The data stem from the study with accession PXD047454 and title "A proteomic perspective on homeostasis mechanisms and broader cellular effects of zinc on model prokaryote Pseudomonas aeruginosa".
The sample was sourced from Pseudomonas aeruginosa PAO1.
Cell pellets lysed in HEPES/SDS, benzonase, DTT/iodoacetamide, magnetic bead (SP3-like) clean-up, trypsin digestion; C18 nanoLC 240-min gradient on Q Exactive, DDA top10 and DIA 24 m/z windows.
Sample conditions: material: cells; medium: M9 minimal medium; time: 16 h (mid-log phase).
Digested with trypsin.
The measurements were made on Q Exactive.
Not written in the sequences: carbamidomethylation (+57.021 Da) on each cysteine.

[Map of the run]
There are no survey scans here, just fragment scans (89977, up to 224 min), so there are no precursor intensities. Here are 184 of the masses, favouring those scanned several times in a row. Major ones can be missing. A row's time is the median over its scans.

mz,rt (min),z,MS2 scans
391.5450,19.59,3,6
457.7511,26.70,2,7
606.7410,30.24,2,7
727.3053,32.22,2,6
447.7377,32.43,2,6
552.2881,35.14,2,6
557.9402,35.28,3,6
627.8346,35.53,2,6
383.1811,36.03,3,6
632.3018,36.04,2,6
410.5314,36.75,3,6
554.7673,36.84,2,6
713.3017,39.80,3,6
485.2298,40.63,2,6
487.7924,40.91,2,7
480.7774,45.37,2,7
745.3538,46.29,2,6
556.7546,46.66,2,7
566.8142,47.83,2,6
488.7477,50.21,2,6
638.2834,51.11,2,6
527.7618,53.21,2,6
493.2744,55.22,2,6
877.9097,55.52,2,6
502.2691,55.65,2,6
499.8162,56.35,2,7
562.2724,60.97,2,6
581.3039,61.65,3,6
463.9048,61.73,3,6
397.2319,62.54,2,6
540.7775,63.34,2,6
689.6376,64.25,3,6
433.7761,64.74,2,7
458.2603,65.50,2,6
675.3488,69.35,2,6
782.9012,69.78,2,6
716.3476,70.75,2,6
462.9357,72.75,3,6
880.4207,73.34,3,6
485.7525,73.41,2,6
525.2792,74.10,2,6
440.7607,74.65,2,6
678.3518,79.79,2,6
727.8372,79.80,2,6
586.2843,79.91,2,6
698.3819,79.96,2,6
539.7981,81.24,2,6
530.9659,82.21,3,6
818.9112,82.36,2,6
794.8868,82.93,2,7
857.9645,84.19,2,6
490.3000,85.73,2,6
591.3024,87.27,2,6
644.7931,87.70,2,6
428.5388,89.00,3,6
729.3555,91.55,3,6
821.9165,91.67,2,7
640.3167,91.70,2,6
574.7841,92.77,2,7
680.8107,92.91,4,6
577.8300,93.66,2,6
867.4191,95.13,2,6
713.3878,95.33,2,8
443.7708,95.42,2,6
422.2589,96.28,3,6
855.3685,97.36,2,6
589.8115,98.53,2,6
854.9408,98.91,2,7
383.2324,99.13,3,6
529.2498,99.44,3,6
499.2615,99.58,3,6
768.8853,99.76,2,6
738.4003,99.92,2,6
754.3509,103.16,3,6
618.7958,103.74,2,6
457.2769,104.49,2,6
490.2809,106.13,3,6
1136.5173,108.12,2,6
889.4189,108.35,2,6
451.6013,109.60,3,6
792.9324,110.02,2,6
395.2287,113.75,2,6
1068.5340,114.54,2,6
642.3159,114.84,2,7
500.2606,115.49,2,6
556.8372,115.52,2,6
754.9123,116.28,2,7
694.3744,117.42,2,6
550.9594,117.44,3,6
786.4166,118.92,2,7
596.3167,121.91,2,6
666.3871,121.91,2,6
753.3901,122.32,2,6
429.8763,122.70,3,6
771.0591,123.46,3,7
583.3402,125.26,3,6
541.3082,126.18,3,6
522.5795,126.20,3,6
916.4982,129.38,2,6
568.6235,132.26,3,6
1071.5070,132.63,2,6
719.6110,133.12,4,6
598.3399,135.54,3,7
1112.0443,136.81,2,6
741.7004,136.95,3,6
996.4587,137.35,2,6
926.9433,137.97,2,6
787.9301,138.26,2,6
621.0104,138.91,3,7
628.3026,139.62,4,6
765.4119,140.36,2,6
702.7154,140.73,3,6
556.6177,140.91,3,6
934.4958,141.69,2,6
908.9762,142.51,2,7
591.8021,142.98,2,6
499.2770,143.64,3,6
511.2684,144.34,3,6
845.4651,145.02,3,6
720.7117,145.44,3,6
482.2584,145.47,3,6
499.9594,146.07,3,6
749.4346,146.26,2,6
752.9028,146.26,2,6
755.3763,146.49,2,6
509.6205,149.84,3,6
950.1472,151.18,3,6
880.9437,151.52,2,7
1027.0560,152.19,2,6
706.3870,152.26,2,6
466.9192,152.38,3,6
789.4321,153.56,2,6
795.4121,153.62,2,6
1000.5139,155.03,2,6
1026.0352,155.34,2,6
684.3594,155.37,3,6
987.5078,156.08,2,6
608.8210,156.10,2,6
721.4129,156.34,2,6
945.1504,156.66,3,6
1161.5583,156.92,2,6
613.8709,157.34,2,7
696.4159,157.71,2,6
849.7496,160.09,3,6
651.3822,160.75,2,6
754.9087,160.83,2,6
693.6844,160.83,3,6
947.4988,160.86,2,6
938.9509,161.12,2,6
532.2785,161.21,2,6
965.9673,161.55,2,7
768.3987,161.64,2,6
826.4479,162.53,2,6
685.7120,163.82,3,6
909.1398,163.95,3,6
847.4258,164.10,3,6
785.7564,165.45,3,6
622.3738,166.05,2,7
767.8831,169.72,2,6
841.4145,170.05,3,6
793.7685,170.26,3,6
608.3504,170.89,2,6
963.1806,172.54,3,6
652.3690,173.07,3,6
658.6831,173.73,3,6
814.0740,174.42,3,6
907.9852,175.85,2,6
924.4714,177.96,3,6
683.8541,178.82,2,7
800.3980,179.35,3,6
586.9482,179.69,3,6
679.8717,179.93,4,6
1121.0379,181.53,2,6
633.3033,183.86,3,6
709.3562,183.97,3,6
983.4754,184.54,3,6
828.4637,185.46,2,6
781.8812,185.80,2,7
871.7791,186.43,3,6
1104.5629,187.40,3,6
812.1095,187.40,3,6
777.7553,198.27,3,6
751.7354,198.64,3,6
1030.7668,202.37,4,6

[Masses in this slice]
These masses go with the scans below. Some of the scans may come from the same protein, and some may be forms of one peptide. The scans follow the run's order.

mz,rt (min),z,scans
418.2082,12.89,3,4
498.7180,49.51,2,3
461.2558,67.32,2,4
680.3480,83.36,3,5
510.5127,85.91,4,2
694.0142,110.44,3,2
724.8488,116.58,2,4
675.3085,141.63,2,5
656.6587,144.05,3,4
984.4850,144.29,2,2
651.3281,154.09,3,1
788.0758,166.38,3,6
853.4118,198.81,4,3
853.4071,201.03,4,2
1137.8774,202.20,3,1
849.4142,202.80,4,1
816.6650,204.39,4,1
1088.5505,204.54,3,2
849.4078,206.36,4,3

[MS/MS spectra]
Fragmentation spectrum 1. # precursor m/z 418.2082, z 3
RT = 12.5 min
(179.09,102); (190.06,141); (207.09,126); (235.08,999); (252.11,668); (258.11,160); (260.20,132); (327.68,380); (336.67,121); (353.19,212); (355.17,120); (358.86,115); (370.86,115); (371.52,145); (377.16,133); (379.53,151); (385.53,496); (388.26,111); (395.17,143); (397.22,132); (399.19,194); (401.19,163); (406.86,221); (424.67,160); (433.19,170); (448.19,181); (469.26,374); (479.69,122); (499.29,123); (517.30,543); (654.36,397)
Fragment annotation: 235.08 b2-NH3; 252.11 b2; 258.11 int(EQ); 260.20 y2; 327.68 y5²⁺; 377.16 int(HEQ-H2O); 388.26 y3; 395.17 int(HEQ); 424.67 b7-NH3²⁺; 433.19 b7²⁺; 499.29 y4-H2O; 517.30 y4; 654.36 y5
Match: NHTM(ox)VHEQLK
Estimated confidence: very strong, 99%
From: Citrate synthase (gltA, P14165)

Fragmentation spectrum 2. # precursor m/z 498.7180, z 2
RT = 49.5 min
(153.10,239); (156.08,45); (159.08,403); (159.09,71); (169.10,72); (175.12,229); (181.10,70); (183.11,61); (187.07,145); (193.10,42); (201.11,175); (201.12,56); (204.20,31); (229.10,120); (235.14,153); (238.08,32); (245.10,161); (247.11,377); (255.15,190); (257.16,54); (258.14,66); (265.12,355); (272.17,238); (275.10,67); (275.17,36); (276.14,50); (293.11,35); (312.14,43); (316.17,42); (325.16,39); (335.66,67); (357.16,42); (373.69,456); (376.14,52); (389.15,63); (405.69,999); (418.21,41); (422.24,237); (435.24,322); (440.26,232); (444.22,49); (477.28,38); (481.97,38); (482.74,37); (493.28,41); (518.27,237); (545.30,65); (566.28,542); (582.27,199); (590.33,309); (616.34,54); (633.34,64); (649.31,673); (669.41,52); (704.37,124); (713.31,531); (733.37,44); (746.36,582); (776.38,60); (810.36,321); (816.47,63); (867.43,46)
Fragment annotation: 159.08 a2; 175.12 y1; 187.07 b2; 255.15 y2-NH3; 272.17 y2; 325.16 y5-CH4SO²⁺; 357.16 y5²⁺; 373.69 y6-CH4SO²⁺; 376.14 int(PM(ox)M); 405.69 y6²⁺; 418.21 y3-NH3; 435.24 y3; 566.28 y4; 649.31 y5-CH4SO; 713.31 y5; 746.36 y6-CH4SO; 810.36 y6
Match: GEPM(ox)MYPR
Estimated confidence: moderate, 75%
Also possible: GEPMM(ox)YPR (very weak, 25%)
Too few site-determining ions to place the modification firmly.
From: Citrate synthase (gltA, P14165)
Probably co-isolated: EYNPAFQK (2+), giving 275.17 y2; 293.11 b2; 422.24 y3; 493.28 y4; 590.33 y5; 704.37 y6; 867.43 y7

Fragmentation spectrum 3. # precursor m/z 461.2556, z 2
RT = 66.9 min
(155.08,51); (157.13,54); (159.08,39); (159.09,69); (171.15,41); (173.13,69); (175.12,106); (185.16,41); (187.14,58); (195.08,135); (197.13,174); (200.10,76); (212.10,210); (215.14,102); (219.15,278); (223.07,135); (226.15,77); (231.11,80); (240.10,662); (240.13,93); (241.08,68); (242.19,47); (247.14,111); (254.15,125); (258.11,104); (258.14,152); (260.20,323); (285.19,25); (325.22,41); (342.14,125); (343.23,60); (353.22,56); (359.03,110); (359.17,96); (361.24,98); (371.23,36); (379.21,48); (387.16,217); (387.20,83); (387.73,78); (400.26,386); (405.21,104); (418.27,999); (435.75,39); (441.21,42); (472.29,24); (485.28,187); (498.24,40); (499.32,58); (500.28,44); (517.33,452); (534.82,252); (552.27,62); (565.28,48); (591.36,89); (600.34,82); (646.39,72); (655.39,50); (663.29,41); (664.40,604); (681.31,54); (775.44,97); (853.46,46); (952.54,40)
Fragment annotation: 159.08 int(GT); 187.14 int(TI-CO); 197.13 int(TI-H2O); 215.14 int(TI); 219.15 int(FV-CO); 240.10 b2-H2O; 240.13 int(VGT-H2O); 241.08 b2-NH3; 242.19 y2-H2O; 247.14 int(FV); 258.11 b2; 258.14 int(VGT); 260.20 y2; 343.23 y3-H2O; 361.24 y3; 371.23 int(VGTI); 387.73 y7-H2O²⁺; 400.26 y4-H2O; 405.21 int(FVGT); 418.27 y4; 499.32 y5-H2O; 517.33 y5; 646.39 y6-H2O; 664.40 y6; 775.44 y7-NH3
Match: EQFVGTIK
Estimated confidence: very strong, 99%
From: Citrate synthase (gltA, P14165)

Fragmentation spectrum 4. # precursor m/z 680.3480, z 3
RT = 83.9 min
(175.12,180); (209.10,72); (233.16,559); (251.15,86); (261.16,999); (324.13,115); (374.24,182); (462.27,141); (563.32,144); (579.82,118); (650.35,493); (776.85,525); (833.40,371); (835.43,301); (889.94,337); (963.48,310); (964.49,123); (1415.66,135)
Fragment annotation: 175.12 y1; 209.10 int(HA); 233.16 a2; 251.15 int(LH); 261.16 b2; 324.13 int(HAD); 374.24 b3; 462.27 y4; 563.32 y5; 650.35 y6; 776.85 y14²⁺; 833.40 y15²⁺; 835.43 y8; 889.94 y16²⁺; 963.48 y9; 1415.66 y13
Match: IFILHADHEQNASTSTVR
Estimated confidence: very strong, 99%
From: Citrate synthase (gltA, P14165)

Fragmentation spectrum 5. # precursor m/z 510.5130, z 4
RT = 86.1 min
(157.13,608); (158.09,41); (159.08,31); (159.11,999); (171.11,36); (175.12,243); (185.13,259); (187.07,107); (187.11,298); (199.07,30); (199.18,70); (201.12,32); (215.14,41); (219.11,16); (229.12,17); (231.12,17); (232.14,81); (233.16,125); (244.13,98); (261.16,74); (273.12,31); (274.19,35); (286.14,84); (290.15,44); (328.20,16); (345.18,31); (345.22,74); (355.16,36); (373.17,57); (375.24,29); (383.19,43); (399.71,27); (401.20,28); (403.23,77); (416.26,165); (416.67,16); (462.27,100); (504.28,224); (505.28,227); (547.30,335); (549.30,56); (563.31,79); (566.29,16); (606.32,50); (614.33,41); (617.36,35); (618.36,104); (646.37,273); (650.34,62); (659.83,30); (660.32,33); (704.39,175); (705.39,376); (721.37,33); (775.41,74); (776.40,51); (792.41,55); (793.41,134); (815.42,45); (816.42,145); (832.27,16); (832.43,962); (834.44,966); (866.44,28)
Same neutral mass as scan 4, at another charge, but 2 min later. Recurring here: that scan's b2, y1, y4, y5 and y6.
Fragment annotation: 158.09 y1-NH3; 175.12 y1; 233.16 a2; 261.16 b2; 274.19 y2; 375.24 y3; 462.27 y4; 563.31 y5; 650.34 y6; 659.83 b11²⁺; 721.37 y7
Match: IFILHADHEQNASTSTVR
Estimated confidence: strong, 90%
From: Citrate synthase (gltA, P14165)
Probably co-isolated: AIESITLDR (2+), giving 185.13 b2; 290.15 y2; 401.20 b4; 403.23 y3; 504.28 y4; 617.36 y5; 704.39 y6

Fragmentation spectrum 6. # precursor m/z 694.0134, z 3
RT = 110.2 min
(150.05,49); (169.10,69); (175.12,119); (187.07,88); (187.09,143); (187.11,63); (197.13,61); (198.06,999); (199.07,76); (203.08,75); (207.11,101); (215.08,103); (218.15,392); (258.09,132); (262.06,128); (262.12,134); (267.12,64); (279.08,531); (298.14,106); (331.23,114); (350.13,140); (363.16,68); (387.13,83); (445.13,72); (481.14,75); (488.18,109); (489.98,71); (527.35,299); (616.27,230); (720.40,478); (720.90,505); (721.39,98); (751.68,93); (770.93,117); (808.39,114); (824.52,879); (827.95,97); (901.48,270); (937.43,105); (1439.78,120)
Fragment annotation: 197.13 int(PV); 215.08 b2-CH4SO; 218.15 y2; 258.09 int(PC); 262.12 int(FN); 279.08 b2; 331.23 y3; 387.13 int(PCE); 488.18 int(TPCE); 527.35 y5; 616.27 int(PCETK); 720.40 y13²⁺; 720.90 y13²⁺ 13C; 770.93 y14²⁺; 824.52 y8; 827.95 y15²⁺; 901.48 y16²⁺; 1439.78 y13
Match: MM(ox)FNTPCETKPISPVLAK
Estimated confidence: moderate, 75%
Also possible: M(ox)MFNTPCETKPISPVLAK (very weak, 10%)
Too few site-determining ions to place the modification firmly.
From: Citrate synthase (gltA, P14165)

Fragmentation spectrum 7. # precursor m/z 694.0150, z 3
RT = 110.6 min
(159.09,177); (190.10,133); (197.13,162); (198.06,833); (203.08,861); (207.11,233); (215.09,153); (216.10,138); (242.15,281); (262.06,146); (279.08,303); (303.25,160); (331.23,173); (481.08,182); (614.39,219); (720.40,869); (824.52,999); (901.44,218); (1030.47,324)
Fragment annotation: 215.09 b2-CH4SO; 279.08 b2; 331.23 y3; 614.39 y6; 720.40 y13²⁺; 824.52 y8
Match: MM(ox)FNTPCETKPISPVLAK
Estimated confidence: moderate, 70%
Also possible: M(ox)MFNTPCETKPISPVLAK (very weak, 20%)
Too few site-determining ions to place the modification firmly.
From: Citrate synthase (gltA, P14165)

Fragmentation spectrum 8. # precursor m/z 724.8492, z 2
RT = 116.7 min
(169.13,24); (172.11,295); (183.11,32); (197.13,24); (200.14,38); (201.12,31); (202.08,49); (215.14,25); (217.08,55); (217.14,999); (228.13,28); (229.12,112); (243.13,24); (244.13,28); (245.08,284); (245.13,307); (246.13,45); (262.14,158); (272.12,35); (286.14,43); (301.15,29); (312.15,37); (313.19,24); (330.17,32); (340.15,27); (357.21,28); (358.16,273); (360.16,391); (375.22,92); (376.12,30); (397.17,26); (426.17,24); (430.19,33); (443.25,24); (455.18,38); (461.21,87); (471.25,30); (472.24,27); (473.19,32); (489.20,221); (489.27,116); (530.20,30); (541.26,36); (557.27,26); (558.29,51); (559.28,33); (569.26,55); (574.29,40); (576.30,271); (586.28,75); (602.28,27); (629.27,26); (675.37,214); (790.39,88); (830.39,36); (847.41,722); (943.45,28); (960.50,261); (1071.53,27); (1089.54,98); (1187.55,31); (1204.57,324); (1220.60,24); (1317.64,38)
Fragment annotation: 200.14 int(NI-CO); 201.12 int(LD-CO); 202.08 int(SN); 215.14 int(EI-CO); 217.08 int(DE-CO); 217.14 a2; 228.13 int(NI); 229.12 int(LD); 243.13 int(EI); 244.13 y2-H2O; 245.08 int(DE); 245.13 b2; 262.14 y2; 272.12 int(GDV); 286.14 int(IGD); 301.15 int(VSN); 340.15 int(LDE-H2O); 357.21 y3-H2O; 358.16 int(LDE); 360.16 b3; 375.22 y3; 430.19 int(SNID); 461.21 a4; 472.24 y4-NH3; 489.20 b4; 489.27 y4; 558.29 y5-H2O; 574.29 a5; 576.30 y5; 602.28 b5; 675.37 y6; 790.39 y7; 830.39 y8-NH3; 847.41 y8; 960.50 y9; 1071.53 y10-H2O; 1089.54 y10; 1187.55 b11; 1204.57 y11; 1317.64 y12
Match: MLDEIGDVSNIDK
Estimated confidence: very strong, 99%
From: Citrate synthase (gltA, P14165)

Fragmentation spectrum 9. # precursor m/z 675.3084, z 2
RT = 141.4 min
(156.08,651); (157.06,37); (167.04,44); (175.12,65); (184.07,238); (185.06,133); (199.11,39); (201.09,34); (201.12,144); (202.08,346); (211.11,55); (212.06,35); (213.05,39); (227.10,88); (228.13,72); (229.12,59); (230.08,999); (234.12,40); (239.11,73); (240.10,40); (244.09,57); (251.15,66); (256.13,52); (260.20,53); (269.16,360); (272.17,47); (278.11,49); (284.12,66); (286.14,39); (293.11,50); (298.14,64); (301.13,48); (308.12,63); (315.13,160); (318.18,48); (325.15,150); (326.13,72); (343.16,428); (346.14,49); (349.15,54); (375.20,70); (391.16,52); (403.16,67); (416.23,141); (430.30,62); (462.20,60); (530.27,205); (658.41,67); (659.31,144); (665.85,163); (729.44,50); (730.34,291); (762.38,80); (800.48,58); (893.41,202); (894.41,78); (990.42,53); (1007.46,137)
Fragment annotation: 156.08 y1; 201.09 int(AE); 201.12 int(DL-CO); 202.08 a2; 212.06 b2-H2O; 213.05 b2-NH3; 228.13 int(LN); 229.12 int(DL); 230.08 b2; 244.09 int(EN); 251.15 y2-H2O; 269.16 y2; 278.11 int(NY); 315.13 int(AEN); 325.15 b3-H2O; 326.13 b3-NH3; 343.16 b3; 349.15 int(NYA); 375.20 int(NFL); 391.16 int(ENF); 416.23 y3; 462.20 int(AENF); 530.27 y4; 659.31 y5; 730.34 y6; 893.41 y7; 990.42 y8-NH3; 1007.46 y8
Match: NDLNYAENFLH
Estimated confidence: very strong, 99%
From: Citrate synthase (gltA, P14165)

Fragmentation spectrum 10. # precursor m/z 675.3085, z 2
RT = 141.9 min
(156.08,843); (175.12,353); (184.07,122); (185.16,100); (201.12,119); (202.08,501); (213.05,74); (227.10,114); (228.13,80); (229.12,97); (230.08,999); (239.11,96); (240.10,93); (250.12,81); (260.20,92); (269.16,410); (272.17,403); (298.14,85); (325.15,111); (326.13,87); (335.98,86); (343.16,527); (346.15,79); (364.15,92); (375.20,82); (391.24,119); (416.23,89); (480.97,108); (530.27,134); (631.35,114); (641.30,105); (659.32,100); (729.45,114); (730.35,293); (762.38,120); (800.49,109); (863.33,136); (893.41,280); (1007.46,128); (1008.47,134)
Same precursor as scan 9. Shared peaks include scan 9's y1, y2, y3, y4, y5, y6, y7 and y8.
Fragment annotation: 156.08 y1; 201.12 int(DL-CO); 202.08 a2; 213.05 b2-NH3; 228.13 int(LN); 229.12 int(DL); 230.08 b2; 269.16 y2; 325.15 b3-H2O; 326.13 b3-NH3; 343.16 b3; 364.15 int(YAE); 375.20 int(NFL); 416.23 y3; 530.27 y4; 641.30 y5-H2O; 659.32 y5; 730.35 y6; 893.41 y7; 1007.46 y8; 1008.47 y8 13C
Match: NDLNYAENFLH
Estimated confidence: very strong, 99%
From: Citrate synthase (gltA, P14165)

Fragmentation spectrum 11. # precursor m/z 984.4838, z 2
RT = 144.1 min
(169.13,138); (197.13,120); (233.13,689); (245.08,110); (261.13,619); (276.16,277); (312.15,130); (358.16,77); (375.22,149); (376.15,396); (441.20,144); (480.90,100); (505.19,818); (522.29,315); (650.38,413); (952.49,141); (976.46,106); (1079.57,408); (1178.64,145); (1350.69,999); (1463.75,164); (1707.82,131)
Fragment annotation: 197.13 b2-CH4SO; 233.13 a2; 245.08 int(DE); 261.13 b2; 276.16 y2; 312.15 b3-CH4SO; 358.16 int(LDE); 375.22 y3; 376.15 b3; 441.20 b4-CH4SO; 505.19 b4; 522.29 y4; 650.38 y5; 1079.57 y9; 1178.64 y10; 1350.69 y12; 1463.75 y13; 1707.82 y15
Match: M(ox)LDEIGDVSNIDKFVEK
Estimated confidence: very strong, 99%
From: Citrate synthase (gltA, P14165)

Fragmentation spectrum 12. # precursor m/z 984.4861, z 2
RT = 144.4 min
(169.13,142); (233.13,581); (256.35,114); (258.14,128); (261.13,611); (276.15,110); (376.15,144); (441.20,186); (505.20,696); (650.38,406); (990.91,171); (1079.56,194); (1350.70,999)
Same precursor as scan 11 and at about the same time. The peaks in common include scan 11's b2, b3, b4, y2, y5, y9 and y12.
Fragment annotation: 233.13 a2; 258.14 y2-H2O; 261.13 b2; 276.15 y2; 376.15 b3; 441.20 b4-CH4SO; 505.20 b4; 650.38 y5; 1079.56 y9; 1350.70 y12
Match: M(ox)LDEIGDVSNIDKFVEK
Estimated confidence: strong, 90%
From: Citrate synthase (gltA, P14165)

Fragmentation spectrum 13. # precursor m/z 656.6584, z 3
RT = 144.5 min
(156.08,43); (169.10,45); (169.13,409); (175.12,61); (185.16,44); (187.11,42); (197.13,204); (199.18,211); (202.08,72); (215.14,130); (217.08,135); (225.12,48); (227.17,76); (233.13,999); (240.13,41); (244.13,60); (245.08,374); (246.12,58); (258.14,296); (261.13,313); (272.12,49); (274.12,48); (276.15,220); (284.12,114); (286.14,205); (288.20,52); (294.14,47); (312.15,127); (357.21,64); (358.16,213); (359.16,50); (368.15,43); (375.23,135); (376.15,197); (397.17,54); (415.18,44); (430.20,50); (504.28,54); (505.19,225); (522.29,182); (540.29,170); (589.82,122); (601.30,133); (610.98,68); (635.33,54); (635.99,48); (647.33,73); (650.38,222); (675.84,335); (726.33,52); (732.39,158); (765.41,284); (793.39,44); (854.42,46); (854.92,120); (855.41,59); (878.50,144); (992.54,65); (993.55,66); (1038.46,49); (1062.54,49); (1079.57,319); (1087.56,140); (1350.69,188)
The same neutral mass as scan 11, in a different charge state and at about the same time. The peaks in common include that scan's b3, b4, y2, y3, y4, y5, y9 and y12.
Fragment annotation: 169.10 int(VS-H2O); 187.11 int(VS); 197.13 b2-CH4SO; 202.08 int(SN); 217.08 int(DE-CO); 233.13 a2; 244.13 int(DK); 245.08 int(DE); 258.14 y2-H2O; 261.13 b2; 272.12 int(GDV); 276.15 y2; 286.14 int(IGD); 312.15 b3-CH4SO; 357.21 y3-H2O; 375.23 y3; 376.15 b3; 415.18 int(DEIG); 504.28 y4-H2O; 505.19 b4; 522.29 y4; 540.29 y9²⁺; 589.82 y10²⁺; 635.33 parent-CH4SO³⁺; 647.33 y11²⁺; 650.38 y5; 675.84 y12²⁺; 726.33 b7-CH4SO; 732.39 y13²⁺; 765.41 y6; 854.42 y15²⁺; 878.50 y7; 992.54 y8; 993.55 y8 13C; 1062.54 y9-NH3; 1079.57 y9; 1350.69 y12
Match: M(ox)LDEIGDVSNIDKFVEK
Estimated confidence: very strong, 99%
From: Citrate synthase (gltA, P14165)

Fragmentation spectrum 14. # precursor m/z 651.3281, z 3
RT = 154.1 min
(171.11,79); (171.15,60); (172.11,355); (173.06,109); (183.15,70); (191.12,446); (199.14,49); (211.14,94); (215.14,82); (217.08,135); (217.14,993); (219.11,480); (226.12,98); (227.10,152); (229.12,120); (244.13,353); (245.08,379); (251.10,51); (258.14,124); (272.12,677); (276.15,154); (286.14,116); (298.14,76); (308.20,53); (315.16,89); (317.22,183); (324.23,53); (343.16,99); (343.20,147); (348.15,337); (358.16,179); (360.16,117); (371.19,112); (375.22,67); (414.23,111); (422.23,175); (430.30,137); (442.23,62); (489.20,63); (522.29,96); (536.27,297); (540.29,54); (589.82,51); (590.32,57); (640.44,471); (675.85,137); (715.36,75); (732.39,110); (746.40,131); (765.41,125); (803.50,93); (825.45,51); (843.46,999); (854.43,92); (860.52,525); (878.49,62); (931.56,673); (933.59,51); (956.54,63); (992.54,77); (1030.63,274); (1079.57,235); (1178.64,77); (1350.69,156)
Relative to scan 11, the neutral mass is about 15.99 Da lighter. Shared peaks include scan 11's y2, y3, y4, y9, y10 and y12. Shifted by that mass: that scan's b3 to 360.16, b4 to 489.20.
Fragment annotation: 217.14 a2; 258.14 y2-H2O; 272.12 int(GDV); 276.15 y2; 286.14 int(IGD); 315.16 int(SNI); 343.16 int(NID); 358.16 int(LDE); 360.16 b3; 375.22 y3; 414.23 int(VSNI); 489.20 b4; 522.29 y4; 540.29 y9²⁺; 589.82 y10²⁺; 590.32 y10²⁺ 13C; 675.85 y12²⁺; 732.39 y13²⁺; 765.41 y6; 854.43 y15²⁺; 878.49 y7; 992.54 y8; 1079.57 y9; 1178.64 y10; 1350.69 y12
Match: MLDEIGDVSNIDKFVEK
Estimated confidence: very strong, 99%
From: Citrate synthase (gltA, P14165)

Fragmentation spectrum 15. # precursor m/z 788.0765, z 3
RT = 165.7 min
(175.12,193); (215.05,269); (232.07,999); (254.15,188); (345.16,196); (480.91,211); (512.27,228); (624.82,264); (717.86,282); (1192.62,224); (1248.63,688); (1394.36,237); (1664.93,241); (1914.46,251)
Fragment annotation: 175.12 y1; 232.07 b2; 345.16 b3; 512.27 y10²⁺; 624.82 y13²⁺; 717.86 y14²⁺; 1248.63 y13
Match: ACIASGIAALWGPAHGGANEAVLR
Estimated confidence: strong, 90%
From: Citrate synthase (gltA, P14165)

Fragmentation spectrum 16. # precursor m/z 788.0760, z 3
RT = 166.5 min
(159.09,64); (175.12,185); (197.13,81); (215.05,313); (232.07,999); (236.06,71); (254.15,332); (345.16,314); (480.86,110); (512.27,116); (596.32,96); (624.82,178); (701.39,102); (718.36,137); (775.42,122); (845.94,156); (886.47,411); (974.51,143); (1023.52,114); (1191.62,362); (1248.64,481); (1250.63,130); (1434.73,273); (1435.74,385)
The same precursor as scan 15. The peaks in common include that scan's b2, b3, y1, y10²⁺, y13 and y13²⁺.
Fragment annotation: 159.09 imm W; 175.12 y1; 232.07 b2; 345.16 b3; 512.27 y10²⁺; 596.32 y12²⁺; 624.82 y13²⁺; 701.39 y6; 886.47 y9; 1023.52 y10; 1191.62 y12; 1248.64 y13; 1250.63 b13-H2O; 1434.73 y14; 1435.74 y14 13C
Match: ACIASGIAALWGPAHGGANEAVLR
Estimated confidence: strong, 90%
From: Citrate synthase (gltA, P14165)

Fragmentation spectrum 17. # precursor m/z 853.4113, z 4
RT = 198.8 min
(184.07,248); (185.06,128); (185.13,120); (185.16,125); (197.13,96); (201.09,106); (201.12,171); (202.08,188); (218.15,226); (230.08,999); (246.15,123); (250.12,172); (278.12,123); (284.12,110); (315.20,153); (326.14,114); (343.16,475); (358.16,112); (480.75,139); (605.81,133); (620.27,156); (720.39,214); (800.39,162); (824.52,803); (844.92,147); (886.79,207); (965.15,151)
Fragment annotation: 185.13 int(LA); 197.13 int(PV); 201.09 int(AE); 201.12 y2-NH3; 202.08 a2; 218.15 y2; 230.08 b2; 326.14 b3-NH3; 343.16 b3; 620.27 b5; 720.39 y13²⁺; 824.52 y8
Match: NDLNYAENFLHM(ox)MFNTPCETKPISPVLAK
Estimated confidence: very weak, 30%
Also possible: NDLNYAENFLHMM(ox)FNTPCETKPISPVLAK (very weak, 30%)
Too few site-determining ions to place the modification firmly.
From: Citrate synthase (gltA, P14165), if the peptide is right

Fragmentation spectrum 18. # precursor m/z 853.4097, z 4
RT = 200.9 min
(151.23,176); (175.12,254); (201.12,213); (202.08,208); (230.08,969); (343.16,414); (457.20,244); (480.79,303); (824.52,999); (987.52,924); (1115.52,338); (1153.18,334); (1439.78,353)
Fragment annotation: 201.12 y2-NH3; 202.08 a2; 230.08 b2; 343.16 b3; 457.20 b4; 824.52 y8; 1439.78 y13
Match: NDLNYAENFLHM(ox)MFNTPCETKPISPVLAK
Estimated confidence: very weak, 30%
Also possible: NDLNYAENFLHMM(ox)FNTPCETKPISPVLAK (very weak, 30%)
Too few site-determining ions to place the modification firmly.
From: Citrate synthase (gltA, P14165), if the peptide is right

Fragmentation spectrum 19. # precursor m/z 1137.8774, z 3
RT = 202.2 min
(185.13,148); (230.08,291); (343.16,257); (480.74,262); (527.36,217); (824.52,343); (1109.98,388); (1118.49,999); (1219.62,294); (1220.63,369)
Fragment annotation: 230.08 b2; 343.16 b3; 527.36 y5; 824.52 y8
Match: NDLNYAENFLHMM(ox)FNTPCETKPISPVLAK as its M+1 isotope
Estimated confidence: very weak, 25%
Also possible: NDLNYAENFLHM(ox)MFNTPCETKPISPVLAK as its M+1 isotope (very weak, 25%)
Too few site-determining ions to place the modification firmly.
From: Citrate synthase (gltA, P14165), if the peptide is right

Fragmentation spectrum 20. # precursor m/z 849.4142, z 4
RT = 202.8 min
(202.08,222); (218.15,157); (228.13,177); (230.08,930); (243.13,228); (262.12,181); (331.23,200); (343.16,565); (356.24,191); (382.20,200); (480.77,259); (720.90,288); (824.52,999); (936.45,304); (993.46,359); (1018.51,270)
Fragment annotation: 202.08 a2; 218.15 y2; 228.13 int(LN); 230.08 b2; 262.12 int(NF); 331.23 y3; 343.16 b3; 824.52 y8
Match: NDLNYAENFLHMMFNTPCETKPISPVLAK
Estimated confidence: weak, 60%
From: Citrate synthase (gltA, P14165), if the peptide is right

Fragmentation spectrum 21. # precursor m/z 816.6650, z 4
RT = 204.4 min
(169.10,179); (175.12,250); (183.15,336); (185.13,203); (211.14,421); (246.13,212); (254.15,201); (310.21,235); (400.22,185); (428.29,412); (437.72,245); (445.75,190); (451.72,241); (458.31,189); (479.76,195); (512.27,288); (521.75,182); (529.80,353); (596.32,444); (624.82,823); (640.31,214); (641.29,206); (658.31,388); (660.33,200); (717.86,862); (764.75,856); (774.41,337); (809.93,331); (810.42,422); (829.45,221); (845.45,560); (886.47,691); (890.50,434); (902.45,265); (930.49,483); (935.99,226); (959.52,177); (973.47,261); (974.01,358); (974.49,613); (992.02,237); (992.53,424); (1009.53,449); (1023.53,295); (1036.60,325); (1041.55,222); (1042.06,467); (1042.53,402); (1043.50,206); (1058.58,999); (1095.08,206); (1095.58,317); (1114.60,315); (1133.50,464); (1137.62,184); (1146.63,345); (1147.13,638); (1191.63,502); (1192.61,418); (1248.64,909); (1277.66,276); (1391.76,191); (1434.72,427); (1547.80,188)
Against scan 15, the neutral mass is about 901.42 Da heavier. Shared peaks include scan 15's y1, y10²⁺, y13, y13²⁺ and y14²⁺. Shifted by that mass: scan 15's b2 to 1133.50 (b12 here).
Fragment annotation: 169.10 int(PA); 175.12 y1; 185.13 b2; 458.31 y4; 512.27 y10²⁺; 596.32 y12²⁺; 624.82 y13²⁺; 640.31 b8-H2O; 641.29 b8-NH3; 658.31 b8; 717.86 y14²⁺; 774.41 y15²⁺; 809.93 y16²⁺; 829.45 y8; 845.45 y17²⁺; 886.47 y9; 930.49 y19²⁺; 973.47 b11; 974.01 y20²⁺; 1009.53 y21²⁺; 1023.53 y10; 1133.50 b12; 1191.63 y12; 1248.64 y13; 1434.72 y14; 1547.80 y15
Match: LAGSSGANPFACIASGIAALWGPAHGGANEAVLR
Estimated confidence: very strong, 99%
From: Citrate synthase (gltA, P14165)

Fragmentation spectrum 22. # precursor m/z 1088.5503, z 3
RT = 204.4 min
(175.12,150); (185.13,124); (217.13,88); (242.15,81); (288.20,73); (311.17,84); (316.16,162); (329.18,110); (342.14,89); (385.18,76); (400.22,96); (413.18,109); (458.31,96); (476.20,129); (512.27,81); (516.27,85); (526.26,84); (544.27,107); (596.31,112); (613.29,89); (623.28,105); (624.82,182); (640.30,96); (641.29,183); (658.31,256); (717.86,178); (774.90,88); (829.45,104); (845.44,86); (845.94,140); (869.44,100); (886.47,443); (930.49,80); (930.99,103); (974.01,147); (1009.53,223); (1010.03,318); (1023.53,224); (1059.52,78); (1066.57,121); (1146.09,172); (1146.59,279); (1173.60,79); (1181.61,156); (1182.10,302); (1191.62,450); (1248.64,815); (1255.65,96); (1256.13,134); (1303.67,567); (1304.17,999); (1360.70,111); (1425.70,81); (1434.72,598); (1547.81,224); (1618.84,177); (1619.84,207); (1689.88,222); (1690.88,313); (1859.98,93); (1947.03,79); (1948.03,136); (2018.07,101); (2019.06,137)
Same neutral mass as scan 21, in a different charge state and at about the same time. Recurring here: that scan's y13²⁺, y14, y14²⁺, y15, y17²⁺, y19²⁺, y20²⁺ and y21²⁺.
Fragment annotation: 175.12 y1; 185.13 b2; 242.15 b3; 288.20 y2; 311.17 b4-H2O; 316.16 int(PFA); 329.18 b4; 458.31 y4; 476.20 int(PFAC); 512.27 y10²⁺; 516.27 a7; 526.26 b7-H2O; 544.27 b7; 596.31 y12²⁺; 624.82 y13²⁺; 640.30 b8-H2O; 641.29 b8-NH3; 658.31 b8; 717.86 y14²⁺; 829.45 y8; 845.44 y17²⁺; 845.94 y17²⁺ 13C; 869.44 y9-NH3; 886.47 y9; 930.49 y19²⁺; 930.99 y19²⁺ 13C; 974.01 y20²⁺; 1009.53 y21²⁺; 1010.03 y21²⁺ 13C; 1023.53 y10; 1146.09 y23²⁺; 1146.59 y23²⁺ 13C; 1173.60 y12-H2O; 1181.61 y24²⁺; 1182.10 y24²⁺ 13C; 1191.62 y12; 1248.64 y13; 1303.67 y26²⁺; 1304.17 y26²⁺ 13C; 1360.70 y27²⁺; 1434.72 y14; 1547.81 y15; 1618.84 y16; 1619.84 y16 13C; 1689.88 y17; 1690.88 y17 13C; 1859.98 y19; 1947.03 y20; 1948.03 y20 13C; 2018.07 y21; 2019.06 y21 13C
Match: LAGSSGANPFACIASGIAALWGPAHGGANEAVLR
Estimated confidence: very strong, 99%
From: Citrate synthase (gltA, P14165)

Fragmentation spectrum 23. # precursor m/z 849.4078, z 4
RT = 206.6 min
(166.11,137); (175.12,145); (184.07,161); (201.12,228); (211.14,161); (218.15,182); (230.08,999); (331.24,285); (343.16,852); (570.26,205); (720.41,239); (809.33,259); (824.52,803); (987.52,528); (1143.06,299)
Fragment annotation: 201.12 y2-NH3; 211.14 int(PI); 218.15 y2; 230.08 b2; 331.24 y3; 343.16 b3; 720.41 y13²⁺; 824.52 y8
Match: NDLNYAENFLHMMFNTPCETKPISPVLAK
Estimated confidence: weak, 60%
From: Citrate synthase (gltA, P14165), if the peptide is right

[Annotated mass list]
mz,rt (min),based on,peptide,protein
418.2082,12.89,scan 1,NHTM(ox)VHEQLK,gltA
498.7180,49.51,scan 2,GEPM(ox)MYPR (site uncertain),gltA
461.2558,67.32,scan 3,EQFVGTIK,gltA
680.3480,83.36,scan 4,IFILHADHEQNASTSTVR,gltA
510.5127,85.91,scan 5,IFILHADHEQNASTSTVR,gltA
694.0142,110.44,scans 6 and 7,MM(ox)FNTPCETKPISPVLAK (site uncertain),gltA
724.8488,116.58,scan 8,MLDEIGDVSNIDK,gltA
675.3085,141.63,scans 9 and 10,NDLNYAENFLH,gltA
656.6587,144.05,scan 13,M(ox)LDEIGDVSNIDKFVEK,gltA
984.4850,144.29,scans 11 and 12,M(ox)LDEIGDVSNIDKFVEK,gltA
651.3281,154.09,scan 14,MLDEIGDVSNIDKFVEK,gltA
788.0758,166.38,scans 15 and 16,ACIASGIAALWGPAHGGANEAVLR,gltA
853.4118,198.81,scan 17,NDLNYAENFLHM(ox)MFNTPCETKPISPVLAK (only a guess),"gltA, if the peptide is right"
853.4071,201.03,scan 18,NDLNYAENFLHM(ox)MFNTPCETKPISPVLAK (only a guess),"gltA, if the peptide is right"
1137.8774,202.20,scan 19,NDLNYAENFLHMM(ox)FNTPCETKPISPVLAK as its M+1 isotope (only a guess),"gltA, if the peptide is right"
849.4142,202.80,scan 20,NDLNYAENFLHMMFNTPCETKPISPVLAK (uncertain),"gltA, if the peptide is right"
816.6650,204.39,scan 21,LAGSSGANPFACIASGIAALWGPAHGGANEAVLR,gltA
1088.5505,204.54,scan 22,LAGSSGANPFACIASGIAALWGPAHGGANEAVLR,gltA
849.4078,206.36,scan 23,NDLNYAENFLHMMFNTPCETKPISPVLAK (uncertain),"gltA, if the peptide is right"

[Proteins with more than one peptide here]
- Scans 1, 2, 3, 4, 5, 6, 7, 8, 9, 10, 11, 12, 13, 14, 15, 16, 21 and 22: 10 peptides of Citrate synthase (gltA, P14165). These scans cover residues 102-119, 182-218 and 223-291 of its 428 residues. Scans 17, 18, 19, 20 and 23 may belong here too.